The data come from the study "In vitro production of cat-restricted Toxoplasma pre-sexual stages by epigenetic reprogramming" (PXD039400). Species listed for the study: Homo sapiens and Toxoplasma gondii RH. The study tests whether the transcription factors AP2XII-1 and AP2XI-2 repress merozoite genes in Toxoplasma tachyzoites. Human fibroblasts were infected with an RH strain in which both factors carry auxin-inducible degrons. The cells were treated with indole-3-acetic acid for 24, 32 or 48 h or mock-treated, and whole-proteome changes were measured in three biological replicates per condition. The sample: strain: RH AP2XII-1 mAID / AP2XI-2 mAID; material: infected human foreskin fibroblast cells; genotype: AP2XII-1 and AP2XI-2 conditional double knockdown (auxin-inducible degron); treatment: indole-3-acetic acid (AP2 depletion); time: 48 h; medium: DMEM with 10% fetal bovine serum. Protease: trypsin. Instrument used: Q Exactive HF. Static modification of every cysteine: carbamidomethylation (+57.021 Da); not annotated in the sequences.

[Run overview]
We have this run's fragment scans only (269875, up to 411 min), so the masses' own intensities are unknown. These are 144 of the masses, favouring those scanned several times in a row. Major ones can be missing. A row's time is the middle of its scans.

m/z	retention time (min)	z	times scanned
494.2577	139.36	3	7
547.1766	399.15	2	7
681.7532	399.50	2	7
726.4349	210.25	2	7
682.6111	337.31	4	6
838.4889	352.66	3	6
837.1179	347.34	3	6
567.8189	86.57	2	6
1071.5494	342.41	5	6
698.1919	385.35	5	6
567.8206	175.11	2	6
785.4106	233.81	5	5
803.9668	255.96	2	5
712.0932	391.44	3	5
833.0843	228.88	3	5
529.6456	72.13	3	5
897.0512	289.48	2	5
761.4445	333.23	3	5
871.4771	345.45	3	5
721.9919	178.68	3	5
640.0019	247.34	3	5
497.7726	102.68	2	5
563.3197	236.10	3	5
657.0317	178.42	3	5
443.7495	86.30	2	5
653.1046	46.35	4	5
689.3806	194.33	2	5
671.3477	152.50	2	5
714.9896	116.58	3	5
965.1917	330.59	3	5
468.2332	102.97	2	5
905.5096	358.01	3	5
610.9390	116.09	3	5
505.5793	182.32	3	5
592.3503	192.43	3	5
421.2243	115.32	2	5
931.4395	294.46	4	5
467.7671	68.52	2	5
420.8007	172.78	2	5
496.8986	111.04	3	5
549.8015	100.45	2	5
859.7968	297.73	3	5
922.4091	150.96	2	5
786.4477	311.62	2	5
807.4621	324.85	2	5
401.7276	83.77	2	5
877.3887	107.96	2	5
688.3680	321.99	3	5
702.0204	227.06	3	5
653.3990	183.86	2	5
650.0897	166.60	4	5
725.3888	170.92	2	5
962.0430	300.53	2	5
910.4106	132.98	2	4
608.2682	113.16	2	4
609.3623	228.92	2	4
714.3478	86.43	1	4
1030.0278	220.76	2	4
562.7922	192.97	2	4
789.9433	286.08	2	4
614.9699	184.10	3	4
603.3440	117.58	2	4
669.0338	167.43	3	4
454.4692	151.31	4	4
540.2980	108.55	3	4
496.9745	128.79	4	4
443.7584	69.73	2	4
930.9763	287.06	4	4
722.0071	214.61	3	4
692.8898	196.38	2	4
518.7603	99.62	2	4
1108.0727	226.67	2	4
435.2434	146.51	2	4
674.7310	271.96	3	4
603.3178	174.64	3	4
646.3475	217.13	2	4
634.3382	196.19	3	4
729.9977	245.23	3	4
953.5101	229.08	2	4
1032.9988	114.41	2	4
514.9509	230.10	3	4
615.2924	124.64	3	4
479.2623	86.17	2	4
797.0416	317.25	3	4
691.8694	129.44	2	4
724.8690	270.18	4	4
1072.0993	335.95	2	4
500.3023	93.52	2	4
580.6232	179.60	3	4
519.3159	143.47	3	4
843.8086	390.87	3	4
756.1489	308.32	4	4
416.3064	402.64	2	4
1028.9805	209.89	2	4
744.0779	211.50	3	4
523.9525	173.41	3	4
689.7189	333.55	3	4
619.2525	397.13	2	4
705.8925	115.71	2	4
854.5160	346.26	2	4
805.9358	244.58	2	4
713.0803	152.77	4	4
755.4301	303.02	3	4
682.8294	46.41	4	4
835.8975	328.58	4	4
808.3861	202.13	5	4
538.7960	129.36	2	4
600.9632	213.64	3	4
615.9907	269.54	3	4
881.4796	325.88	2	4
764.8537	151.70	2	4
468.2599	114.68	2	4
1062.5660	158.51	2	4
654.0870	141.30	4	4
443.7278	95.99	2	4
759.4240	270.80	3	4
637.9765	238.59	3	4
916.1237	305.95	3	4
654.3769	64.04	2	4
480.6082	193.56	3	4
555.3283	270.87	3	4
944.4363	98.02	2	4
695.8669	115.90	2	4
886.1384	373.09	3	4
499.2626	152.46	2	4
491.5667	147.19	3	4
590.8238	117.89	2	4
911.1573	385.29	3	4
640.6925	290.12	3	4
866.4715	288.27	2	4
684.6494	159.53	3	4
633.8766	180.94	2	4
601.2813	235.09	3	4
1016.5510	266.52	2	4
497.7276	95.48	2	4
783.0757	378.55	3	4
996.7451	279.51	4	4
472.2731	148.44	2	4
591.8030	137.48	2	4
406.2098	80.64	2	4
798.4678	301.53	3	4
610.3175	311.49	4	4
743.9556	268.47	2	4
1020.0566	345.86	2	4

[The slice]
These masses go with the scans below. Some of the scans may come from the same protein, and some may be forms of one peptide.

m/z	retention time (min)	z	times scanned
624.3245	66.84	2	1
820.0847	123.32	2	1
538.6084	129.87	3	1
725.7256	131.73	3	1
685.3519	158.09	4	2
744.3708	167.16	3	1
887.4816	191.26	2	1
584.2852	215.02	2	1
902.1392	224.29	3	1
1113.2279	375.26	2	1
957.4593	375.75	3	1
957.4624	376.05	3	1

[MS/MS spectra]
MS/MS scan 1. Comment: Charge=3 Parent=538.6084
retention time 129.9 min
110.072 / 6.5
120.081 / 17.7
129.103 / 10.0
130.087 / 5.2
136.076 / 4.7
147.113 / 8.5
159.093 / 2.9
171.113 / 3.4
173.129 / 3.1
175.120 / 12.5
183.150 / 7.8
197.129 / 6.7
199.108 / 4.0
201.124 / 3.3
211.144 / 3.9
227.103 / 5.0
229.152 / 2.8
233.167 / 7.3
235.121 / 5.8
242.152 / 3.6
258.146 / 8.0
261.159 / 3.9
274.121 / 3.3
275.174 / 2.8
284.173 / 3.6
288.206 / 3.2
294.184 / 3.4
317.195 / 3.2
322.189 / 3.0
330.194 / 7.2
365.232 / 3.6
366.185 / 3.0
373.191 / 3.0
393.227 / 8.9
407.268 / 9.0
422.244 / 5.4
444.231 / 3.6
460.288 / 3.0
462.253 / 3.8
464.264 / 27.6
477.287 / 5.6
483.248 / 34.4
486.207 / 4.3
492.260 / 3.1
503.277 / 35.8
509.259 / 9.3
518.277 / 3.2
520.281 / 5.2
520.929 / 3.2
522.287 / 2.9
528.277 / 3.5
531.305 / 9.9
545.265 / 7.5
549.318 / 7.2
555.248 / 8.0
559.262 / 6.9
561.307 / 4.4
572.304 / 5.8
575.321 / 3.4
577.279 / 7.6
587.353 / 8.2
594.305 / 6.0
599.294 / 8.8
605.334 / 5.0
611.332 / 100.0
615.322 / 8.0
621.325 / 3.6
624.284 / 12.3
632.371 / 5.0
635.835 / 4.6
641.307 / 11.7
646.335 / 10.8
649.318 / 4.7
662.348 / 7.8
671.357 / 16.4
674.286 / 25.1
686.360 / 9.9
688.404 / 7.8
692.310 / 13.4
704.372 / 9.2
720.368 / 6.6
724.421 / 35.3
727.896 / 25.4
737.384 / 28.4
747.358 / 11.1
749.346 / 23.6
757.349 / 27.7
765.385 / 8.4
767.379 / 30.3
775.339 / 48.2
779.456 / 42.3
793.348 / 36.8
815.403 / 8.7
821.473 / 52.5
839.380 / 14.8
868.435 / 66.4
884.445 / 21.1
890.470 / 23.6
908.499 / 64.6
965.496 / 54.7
Matches:
#1 HPLNDDTPIFFAAR	0.99
Fragment annotation: 611.332 y5 | 821.473 y7 | 775.339 b7-H2O | 793.348 b7 | 724.421 y6 | 464.264 y4 | 674.286 b6-H2O | 120.081 Imm-F | 692.310 b6 | 175.120 y1 | 555.248 internal PLNDD | 577.279 b5 | 330.194 b3-H2O | 559.262 b5-H2O | 720.368 b13++ | 110.072 Imm-H | 594.305 y5-NH3 | 235.121 b2 | 649.318 b11++ | 462.253 b4 | 444.231 b4-H2O | 317.195 y3 | 366.185 internal FFA

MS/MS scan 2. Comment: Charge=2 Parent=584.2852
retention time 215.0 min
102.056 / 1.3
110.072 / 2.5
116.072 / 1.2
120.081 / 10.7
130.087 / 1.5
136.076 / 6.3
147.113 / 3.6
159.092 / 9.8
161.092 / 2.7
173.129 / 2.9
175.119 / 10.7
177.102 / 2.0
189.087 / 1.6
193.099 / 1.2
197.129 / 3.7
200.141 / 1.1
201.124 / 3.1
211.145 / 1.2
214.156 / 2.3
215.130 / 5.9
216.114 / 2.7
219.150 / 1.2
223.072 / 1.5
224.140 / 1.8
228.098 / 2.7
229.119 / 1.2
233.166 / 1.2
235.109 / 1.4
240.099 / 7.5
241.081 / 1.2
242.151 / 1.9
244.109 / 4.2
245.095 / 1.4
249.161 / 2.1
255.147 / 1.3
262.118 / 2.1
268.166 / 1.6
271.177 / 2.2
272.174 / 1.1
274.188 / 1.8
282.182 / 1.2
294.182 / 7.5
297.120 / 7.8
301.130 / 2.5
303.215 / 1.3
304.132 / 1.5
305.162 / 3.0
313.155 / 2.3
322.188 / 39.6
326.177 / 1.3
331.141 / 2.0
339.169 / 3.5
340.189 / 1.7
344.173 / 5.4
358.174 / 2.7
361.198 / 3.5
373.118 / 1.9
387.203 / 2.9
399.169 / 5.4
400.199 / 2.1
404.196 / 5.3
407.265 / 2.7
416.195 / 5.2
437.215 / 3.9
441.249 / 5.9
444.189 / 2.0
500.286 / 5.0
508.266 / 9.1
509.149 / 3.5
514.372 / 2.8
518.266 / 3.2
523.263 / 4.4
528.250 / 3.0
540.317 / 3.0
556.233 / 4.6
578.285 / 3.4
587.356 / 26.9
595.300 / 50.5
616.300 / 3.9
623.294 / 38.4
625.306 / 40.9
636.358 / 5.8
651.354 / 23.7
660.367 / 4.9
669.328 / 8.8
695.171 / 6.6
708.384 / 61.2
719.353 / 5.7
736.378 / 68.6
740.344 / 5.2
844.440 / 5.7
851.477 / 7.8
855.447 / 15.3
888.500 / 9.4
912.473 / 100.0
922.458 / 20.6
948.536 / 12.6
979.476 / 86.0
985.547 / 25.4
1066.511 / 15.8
Matches:
#1 TSGWLWDFR	0.99
Fragment annotation: 979.476 y7 | 736.378 y5 | 322.188 y2 | 623.294 y4 | 922.458 y6 | 1066.511 y8 | 120.081 Imm-F | 175.119 y1 | 159.092 Imm-W | 719.353 y5-NH3 | 437.215 y3 | 305.162 y2-NH3 | 228.098 b3-H2O | 161.092 a2 | 331.141 internal SGW | 189.087 b2

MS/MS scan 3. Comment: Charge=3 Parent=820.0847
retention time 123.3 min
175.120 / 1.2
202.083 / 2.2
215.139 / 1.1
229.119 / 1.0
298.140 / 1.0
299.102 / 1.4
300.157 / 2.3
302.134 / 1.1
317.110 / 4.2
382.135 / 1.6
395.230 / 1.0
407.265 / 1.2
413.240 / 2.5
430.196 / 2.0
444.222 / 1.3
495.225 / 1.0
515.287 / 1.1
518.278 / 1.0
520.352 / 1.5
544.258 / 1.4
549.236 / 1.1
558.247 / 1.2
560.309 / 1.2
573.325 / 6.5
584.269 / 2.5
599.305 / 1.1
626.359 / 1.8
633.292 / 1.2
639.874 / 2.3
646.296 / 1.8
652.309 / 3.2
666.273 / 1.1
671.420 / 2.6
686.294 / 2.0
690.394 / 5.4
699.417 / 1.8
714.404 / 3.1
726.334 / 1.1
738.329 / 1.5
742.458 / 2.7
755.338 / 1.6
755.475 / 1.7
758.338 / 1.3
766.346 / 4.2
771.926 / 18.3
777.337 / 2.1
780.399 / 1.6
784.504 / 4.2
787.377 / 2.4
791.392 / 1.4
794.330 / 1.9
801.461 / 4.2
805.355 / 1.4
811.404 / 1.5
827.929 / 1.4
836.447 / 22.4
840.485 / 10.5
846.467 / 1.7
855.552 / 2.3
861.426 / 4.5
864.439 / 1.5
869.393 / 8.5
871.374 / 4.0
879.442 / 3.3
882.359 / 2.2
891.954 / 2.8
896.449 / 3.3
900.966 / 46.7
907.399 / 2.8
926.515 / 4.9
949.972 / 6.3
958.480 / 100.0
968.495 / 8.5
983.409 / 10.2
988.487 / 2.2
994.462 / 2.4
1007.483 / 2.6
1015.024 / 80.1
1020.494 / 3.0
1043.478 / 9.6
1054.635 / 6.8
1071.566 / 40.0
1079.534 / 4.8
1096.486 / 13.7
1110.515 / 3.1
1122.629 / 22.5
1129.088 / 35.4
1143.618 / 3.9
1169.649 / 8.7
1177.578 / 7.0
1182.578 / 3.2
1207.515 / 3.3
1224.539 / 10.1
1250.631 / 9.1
Matches:
#1 NSDLLDEEYTRPVGGSVSGPLPR	0.99
Fragment annotation: 958.480 y18++ | 1015.024 y19++ | 900.966 y17++ | 1071.566 y20++ | 1129.088 y21++ | 1122.629 y12 | 836.447 y16++ | 771.926 y15++ | 949.972 y18-NH3++ | 690.394 y14++ | 926.515 y10 | 317.110 b3 | 891.954 y17-H2O++ | 639.874 y13++ | 202.083 b2 | 430.196 b4 | 626.359 y6 | 827.929 y16-NH3++ | 299.102 b3-H2O | 175.120 y1 | 229.119 internal DL

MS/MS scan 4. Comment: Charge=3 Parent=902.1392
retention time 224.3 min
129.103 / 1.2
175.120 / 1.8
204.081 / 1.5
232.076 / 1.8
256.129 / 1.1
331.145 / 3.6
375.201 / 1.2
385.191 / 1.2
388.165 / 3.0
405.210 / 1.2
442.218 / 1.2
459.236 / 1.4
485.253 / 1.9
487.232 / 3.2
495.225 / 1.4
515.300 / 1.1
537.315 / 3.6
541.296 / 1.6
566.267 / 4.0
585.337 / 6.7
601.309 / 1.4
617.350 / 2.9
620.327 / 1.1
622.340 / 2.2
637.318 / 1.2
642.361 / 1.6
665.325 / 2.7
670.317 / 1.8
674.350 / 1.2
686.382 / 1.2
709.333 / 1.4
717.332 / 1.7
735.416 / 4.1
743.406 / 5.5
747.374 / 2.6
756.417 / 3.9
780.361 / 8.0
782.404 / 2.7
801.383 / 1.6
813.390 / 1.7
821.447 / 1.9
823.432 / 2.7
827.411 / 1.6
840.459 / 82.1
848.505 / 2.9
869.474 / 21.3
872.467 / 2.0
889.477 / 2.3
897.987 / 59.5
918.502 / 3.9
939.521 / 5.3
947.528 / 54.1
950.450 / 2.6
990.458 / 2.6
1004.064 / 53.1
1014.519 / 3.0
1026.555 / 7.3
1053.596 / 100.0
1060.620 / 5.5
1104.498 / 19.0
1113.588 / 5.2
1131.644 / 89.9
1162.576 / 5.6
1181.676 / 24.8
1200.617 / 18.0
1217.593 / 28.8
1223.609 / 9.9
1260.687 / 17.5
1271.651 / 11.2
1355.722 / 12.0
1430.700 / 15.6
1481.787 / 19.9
Matches:
#1 APSFYVDPAKFPLASSSVPGTPLAER	0.99
Fragment annotation: 840.459 y8 | 1481.787 y15 | 1200.617 y12 | 1271.651 y13 | 1223.609 b11 | 780.361 b7 | 1026.555 y10 | 585.337 y5 | 743.406 y7 | 939.521 y9 | 1113.588 y11 | 566.267 b5 | 665.325 b6 | 823.432 y8-NH3 | 175.120 y1 | 495.225 internal PSFY | 686.382 y6 | 385.191 b4-H2O | 375.201 y3 | 256.129 b3

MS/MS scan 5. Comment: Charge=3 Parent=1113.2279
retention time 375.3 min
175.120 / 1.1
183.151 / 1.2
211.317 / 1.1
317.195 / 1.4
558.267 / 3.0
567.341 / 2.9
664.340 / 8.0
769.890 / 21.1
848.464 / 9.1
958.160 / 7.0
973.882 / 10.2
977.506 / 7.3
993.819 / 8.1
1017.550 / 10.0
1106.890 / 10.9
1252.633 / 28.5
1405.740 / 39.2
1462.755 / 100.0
Matches:
#1 AAPNKLNEPDMFSGTQATPIGAFEALFAEAAR with an M+2 precursor	0.55
Fragment annotation: 1462.755 y14 | 1252.633 y12 | 1106.890 precursor-NH3+++ | 848.464 y8 | 664.340 y6 | 977.506 y9 | 317.195 y3 | 175.120 y1

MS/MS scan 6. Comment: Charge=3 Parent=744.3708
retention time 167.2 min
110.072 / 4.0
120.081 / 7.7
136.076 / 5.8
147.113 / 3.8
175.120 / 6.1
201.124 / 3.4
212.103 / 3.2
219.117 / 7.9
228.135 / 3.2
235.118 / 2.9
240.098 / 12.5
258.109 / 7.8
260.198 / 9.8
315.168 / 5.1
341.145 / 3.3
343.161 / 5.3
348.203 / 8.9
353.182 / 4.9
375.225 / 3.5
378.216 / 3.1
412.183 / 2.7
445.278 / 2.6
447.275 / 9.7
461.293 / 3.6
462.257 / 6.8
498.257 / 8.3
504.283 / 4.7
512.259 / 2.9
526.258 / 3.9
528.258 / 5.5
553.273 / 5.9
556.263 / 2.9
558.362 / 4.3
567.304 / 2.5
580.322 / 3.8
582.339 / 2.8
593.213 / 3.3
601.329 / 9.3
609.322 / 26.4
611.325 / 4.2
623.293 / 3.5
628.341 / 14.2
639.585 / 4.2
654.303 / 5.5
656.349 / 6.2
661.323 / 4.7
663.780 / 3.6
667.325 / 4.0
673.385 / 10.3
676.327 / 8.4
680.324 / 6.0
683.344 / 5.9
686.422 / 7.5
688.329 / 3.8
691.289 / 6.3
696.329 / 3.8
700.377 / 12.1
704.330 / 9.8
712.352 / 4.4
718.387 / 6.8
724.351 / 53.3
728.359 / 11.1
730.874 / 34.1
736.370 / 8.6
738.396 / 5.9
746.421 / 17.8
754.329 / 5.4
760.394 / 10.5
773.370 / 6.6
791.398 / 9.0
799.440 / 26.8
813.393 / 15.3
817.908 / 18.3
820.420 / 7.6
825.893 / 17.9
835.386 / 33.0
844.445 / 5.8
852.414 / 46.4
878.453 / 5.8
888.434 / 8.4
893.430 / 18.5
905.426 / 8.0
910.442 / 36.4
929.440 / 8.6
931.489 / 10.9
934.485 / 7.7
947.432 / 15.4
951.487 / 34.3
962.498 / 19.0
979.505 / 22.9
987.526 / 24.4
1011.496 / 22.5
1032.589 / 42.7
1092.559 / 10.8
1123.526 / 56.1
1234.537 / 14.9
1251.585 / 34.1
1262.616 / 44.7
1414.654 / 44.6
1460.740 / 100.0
Matches:
#1 EQLPLHVYQGDVQDFSDLK	0.99
Fragment annotation: 1123.526 y10 | 724.351 y6 | 852.414 y7 | 1262.616 b11-H2O | 1414.654 y12 | 951.487 y8 | 1251.585 y11 | 835.386 y7-NH3 | 799.440 b7-H2O | 609.322 y5 | 825.893 y14++ | 240.098 b2-H2O | 700.377 b6-H2O | 260.198 y2 | 447.275 internal PLHV | 348.203 internal PLH | 258.109 b2 | 120.081 Imm-F | 718.387 b6 | 462.257 y4 | 738.396 internal PLHVYQ | 136.076 Imm-Y | 528.258 internal HVYQ | 343.161 internal DVQ | 353.182 b3-H2O | 110.072 Imm-H | 147.113 y1 | 375.225 y3 | 228.135 internal VQ

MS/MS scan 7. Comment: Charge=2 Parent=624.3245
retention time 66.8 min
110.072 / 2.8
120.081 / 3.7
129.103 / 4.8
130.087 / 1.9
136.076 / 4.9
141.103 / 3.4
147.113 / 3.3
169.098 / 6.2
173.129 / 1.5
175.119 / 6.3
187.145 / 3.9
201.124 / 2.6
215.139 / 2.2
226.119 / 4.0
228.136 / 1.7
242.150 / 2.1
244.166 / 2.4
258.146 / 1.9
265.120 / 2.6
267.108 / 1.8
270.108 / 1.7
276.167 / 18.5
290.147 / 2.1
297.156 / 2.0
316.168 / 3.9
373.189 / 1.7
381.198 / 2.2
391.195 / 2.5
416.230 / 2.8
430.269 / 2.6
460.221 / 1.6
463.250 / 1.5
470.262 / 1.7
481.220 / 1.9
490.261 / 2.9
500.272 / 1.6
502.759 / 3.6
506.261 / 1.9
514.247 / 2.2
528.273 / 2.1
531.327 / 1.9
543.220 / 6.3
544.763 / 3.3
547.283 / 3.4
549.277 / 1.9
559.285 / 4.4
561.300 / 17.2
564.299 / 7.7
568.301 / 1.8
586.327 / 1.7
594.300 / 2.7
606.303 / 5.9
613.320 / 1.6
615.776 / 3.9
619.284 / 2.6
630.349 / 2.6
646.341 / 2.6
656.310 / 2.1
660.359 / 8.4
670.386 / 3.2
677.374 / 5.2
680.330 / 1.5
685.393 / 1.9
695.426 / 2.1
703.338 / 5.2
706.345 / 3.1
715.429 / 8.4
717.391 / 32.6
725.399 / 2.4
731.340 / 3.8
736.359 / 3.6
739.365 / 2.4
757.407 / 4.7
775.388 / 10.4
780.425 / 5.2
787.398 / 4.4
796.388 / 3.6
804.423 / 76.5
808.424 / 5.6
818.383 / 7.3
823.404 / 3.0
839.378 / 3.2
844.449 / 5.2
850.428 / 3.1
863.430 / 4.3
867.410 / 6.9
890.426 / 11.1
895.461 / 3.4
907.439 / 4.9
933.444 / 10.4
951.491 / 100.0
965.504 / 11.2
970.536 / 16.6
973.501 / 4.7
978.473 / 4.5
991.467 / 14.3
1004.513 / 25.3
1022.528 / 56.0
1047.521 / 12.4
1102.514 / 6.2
Matches:
#1 GAPAFSGVAVDTR	0.99
Fragment annotation: 951.491 y9 | 804.423 y8 | 1022.528 y10 | 717.391 y7 | 1004.513 y10-H2O | 276.167 y2 | 561.300 y5 | 175.119 y1 | 169.098 internal AP | 559.285 internal PAFSGV | 787.398 y8-NH3 | 226.119 b3 | 316.168 internal PAF | 120.081 Imm-F | 502.759 y10-H2O++ | 141.103 internal AP-CO | 490.261 y4 | 391.195 y3 | 297.156 b4 | 228.136 internal GVA | 460.221 internal PAFSG

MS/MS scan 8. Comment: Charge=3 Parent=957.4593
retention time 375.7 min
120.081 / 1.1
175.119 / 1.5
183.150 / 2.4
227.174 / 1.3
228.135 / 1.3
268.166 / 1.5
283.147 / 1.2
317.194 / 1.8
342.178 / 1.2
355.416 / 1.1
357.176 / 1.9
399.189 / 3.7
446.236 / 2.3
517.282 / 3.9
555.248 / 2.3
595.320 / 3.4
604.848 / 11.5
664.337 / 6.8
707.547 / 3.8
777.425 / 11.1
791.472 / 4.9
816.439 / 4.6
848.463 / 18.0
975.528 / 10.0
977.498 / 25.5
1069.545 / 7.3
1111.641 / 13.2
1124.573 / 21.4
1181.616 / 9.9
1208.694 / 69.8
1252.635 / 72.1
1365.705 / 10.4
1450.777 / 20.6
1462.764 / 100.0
Matches:
#1 LNEPDM(ox)FSGTQATPIGAFEALFAEAAR	0.99
Fragment annotation: 1462.764 y14 | 1252.635 y12 | 977.498 y9 | 1124.573 y10 | 848.463 y8 | 777.425 y7 | 1365.705 y13 | 1069.545 y21-NH3++ | 664.337 y6 | 446.236 y4 | 357.176 b3 | 317.194 y3 | 175.119 y1 | 268.166 internal PIG | 228.135 b2 | 120.081 Imm-F

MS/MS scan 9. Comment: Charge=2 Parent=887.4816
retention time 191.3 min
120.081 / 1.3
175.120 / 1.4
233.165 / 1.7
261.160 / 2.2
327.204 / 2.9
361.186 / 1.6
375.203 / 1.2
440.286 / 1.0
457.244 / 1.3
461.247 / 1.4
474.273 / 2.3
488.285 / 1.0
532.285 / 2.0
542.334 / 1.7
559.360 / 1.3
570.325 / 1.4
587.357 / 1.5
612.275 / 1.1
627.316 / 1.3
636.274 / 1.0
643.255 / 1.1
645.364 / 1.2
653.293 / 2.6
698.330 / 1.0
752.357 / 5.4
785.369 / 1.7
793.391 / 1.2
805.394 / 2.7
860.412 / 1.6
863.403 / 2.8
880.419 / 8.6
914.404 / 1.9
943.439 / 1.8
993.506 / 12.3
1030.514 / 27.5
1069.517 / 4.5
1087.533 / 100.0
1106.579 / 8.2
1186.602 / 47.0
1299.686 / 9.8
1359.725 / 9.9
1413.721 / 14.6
Matches:
#1 FLVNLVGPQCLAAQSR with an M+1 precursor	0.99
Fragment annotation: 1087.533 y10 | 1186.602 y11 | 1030.514 y9 | 1413.721 y13 | 1299.686 y12 | 1069.517 y10-H2O | 327.204 internal LVN | 805.394 y7 | 474.273 b4 | 261.160 b2 | 532.285 y5 | 233.165 a2 | 587.357 b5 | 570.325 b5-NH3 | 461.247 y4 | 175.120 y1 | 559.360 a5 | 457.244 b4-NH3 | 120.081 Imm-F | 645.364 y6 | 440.286 internal LVNL

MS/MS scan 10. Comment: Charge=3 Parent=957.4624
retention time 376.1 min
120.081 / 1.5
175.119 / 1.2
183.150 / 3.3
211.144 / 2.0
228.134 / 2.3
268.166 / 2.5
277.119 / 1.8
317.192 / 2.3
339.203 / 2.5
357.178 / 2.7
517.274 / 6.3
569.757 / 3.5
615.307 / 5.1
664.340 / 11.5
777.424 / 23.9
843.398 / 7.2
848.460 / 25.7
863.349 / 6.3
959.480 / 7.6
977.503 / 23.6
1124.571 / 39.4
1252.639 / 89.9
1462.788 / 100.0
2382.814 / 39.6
Same precursor as scan 8 and at about the same time. Shared peaks include scan 8's y1, y3, y6, y7, y8, y9, y10 and y12.
Matches:
#1 LNEPDM(ox)FSGTQATPIGAFEALFAEAAR	0.99
Fragment annotation: 1252.639 y12 | 1124.571 y10 | 848.460 y8 | 777.424 y7 | 977.503 y9 | 664.340 y6 | 517.274 y5 | 183.150 internal PI-CO | 357.178 b3 | 268.166 internal PIG | 339.203 internal PIGA | 317.192 y3 | 228.134 b2 | 211.144 internal PI | 277.119 internal FE | 120.081 Imm-F | 175.119 y1

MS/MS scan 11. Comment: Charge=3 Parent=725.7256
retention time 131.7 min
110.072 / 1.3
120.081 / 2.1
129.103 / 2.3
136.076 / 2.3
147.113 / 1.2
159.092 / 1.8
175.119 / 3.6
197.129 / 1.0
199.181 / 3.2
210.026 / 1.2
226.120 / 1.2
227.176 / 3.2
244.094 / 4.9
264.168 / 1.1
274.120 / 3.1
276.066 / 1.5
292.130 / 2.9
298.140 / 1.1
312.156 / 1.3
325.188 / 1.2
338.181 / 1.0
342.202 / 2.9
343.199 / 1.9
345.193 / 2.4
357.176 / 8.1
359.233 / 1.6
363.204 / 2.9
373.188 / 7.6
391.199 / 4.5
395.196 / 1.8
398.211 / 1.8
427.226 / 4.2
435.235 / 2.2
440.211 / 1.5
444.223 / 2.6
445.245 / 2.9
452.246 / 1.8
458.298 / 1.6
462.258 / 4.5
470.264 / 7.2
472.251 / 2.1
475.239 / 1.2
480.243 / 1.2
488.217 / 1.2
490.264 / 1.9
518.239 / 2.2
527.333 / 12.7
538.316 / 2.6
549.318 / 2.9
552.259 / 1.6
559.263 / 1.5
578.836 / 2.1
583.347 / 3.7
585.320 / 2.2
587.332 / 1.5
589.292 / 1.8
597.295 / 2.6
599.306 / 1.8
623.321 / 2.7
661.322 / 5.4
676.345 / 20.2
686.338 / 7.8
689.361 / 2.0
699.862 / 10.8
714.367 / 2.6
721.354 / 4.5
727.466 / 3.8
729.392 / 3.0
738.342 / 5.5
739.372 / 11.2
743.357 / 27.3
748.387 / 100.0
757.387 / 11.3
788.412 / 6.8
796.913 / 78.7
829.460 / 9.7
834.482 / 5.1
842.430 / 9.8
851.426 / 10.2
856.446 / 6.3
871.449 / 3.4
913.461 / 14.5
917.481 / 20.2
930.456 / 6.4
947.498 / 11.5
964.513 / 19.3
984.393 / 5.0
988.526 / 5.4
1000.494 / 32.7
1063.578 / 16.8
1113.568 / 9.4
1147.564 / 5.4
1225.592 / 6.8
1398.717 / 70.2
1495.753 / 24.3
Matches:
#1 ILDQIPPPSTLSAVGPNHYR	0.99
Fragment annotation: 748.387 y14++ | 796.913 y15++ | 1398.717 y13 | 1000.494 y9 | 743.357 y6 | 1495.753 y14 | 917.481 y17++ | 913.461 y8 | 739.372 y14-H2O++ | 699.862 y13++ | 842.430 y7 | 1113.568 y10 | 357.176 internal LDQ | 686.338 y5 | 470.264 b4 | 788.412 y15-NH3++ | 244.094 internal DQ | 583.347 b5 | 175.119 y1 | 227.176 b2 | 199.181 a2 | 342.202 b3 | 136.076 Imm-Y | 589.292 y4 | 452.246 b4-H2O | 599.306 y11-NH3++ | 110.072 Imm-H | 480.243 internal PPPST | 325.188 internal AVGP | 475.239 y3 | 338.181 y2

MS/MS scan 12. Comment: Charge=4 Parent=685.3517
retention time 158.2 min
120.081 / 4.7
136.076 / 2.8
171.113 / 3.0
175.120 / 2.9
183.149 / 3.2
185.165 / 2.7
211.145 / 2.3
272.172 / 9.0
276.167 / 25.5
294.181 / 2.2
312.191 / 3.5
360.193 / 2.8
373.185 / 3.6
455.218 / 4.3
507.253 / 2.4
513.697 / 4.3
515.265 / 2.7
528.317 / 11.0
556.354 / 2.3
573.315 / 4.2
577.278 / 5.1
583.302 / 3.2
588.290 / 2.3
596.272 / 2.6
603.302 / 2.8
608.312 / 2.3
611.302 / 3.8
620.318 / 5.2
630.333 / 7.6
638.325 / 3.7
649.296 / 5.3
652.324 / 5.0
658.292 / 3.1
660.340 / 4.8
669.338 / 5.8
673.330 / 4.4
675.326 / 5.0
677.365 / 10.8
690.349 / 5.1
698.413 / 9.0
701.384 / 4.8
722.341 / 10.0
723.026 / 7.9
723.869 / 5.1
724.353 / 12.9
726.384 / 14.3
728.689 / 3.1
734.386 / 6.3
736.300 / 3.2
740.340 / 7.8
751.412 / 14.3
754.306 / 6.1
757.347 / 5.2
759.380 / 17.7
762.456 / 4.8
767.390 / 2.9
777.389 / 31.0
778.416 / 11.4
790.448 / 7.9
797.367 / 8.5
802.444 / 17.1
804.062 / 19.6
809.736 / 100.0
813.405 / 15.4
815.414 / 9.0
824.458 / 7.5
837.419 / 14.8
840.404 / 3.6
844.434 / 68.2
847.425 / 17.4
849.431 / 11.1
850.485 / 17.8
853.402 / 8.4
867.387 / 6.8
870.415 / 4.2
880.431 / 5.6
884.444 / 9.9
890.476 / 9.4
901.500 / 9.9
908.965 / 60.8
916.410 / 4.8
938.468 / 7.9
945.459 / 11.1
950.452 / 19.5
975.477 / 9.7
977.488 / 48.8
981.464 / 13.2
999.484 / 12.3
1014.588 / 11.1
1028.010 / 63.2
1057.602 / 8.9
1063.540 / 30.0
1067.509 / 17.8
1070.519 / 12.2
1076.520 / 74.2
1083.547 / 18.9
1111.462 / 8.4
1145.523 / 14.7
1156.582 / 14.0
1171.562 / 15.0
Matches:
#1 TPLPFQTHEGLATAELVAGREEDTR	0.99
Fragment annotation: 809.736 y22+++ | 844.434 y16++ | 1028.010 y19++ | 908.965 y17++ | 977.488 y18++ | 777.389 y21+++ | 276.167 y2 | 759.380 y14++ | 847.425 y23+++ | 1156.582 y21-H2O++ | 724.353 b14-NH3++ | 740.340 internal PFQTHE | 723.869 y13++ | 916.410 y8-NH3 | 120.081 Imm-F | 673.330 y12++ | 638.325 b12-NH3++ | 373.185 y3-H2O | 312.191 b3 | 183.149 internal PL-CO | 171.113 a2 | 175.120 y1 | 211.145 internal PL | 294.181 b3-H2O

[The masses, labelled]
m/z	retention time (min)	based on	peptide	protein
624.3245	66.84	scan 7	GAPAFSGVAVDTR	DHHC zinc finger domain-containing protein (B9PY64)
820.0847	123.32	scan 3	NSDLLDEEYTRPVGGSVSGPLPR	DHHC zinc finger domain-containing protein (B9PY64)
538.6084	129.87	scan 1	HPLNDDTPIFFAAR	DHHC zinc finger domain-containing protein (B9PY64)
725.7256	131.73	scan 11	ILDQIPPPSTLSAVGPNHYR	DHHC zinc finger domain-containing protein (B9PY64)
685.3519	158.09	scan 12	TPLPFQTHEGLATAELVAGREEDTR	DHHC zinc finger domain-containing protein (B9PY64)
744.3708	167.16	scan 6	EQLPLHVYQGDVQDFSDLK	DHHC zinc finger domain-containing protein (B9PY64)
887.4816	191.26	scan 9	FLVNLVGPQCLAAQSR with an M+1 precursor	DHHC zinc finger domain-containing protein (B9PY64)
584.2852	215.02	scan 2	TSGWLWDFR	DHHC zinc finger domain-containing protein (B9PY64)
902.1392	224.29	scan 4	APSFYVDPAKFPLASSSVPGTPLAER	DHHC zinc finger domain-containing protein (B9PY64)
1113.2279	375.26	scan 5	AAPNKLNEPDMFSGTQATPIGAFEALFAEAAR with an M+2 precursor (uncertain)	DHHC zinc finger domain-containing protein (B9PY64), if the peptide is right
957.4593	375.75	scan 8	LNEPDM(ox)FSGTQATPIGAFEALFAEAAR	DHHC zinc finger domain-containing protein (B9PY64)
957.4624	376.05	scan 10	LNEPDM(ox)FSGTQATPIGAFEALFAEAAR	DHHC zinc finger domain-containing protein (B9PY64)

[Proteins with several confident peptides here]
- Scans 1, 2, 3, 4, 6, 7, 8, 9, 10, 11 and 12: 10 peptides of DHHC zinc finger domain-containing protein (BN1205_014050, B9PY64, Toxoplasma gondii). These scans cover residues 66-78, 99-125, 188-201, 210-225, 479-498, 519-543, 720-728, 745-767, 811-836 and 923-941 of its 971 residues. Scan 5 may belong here too.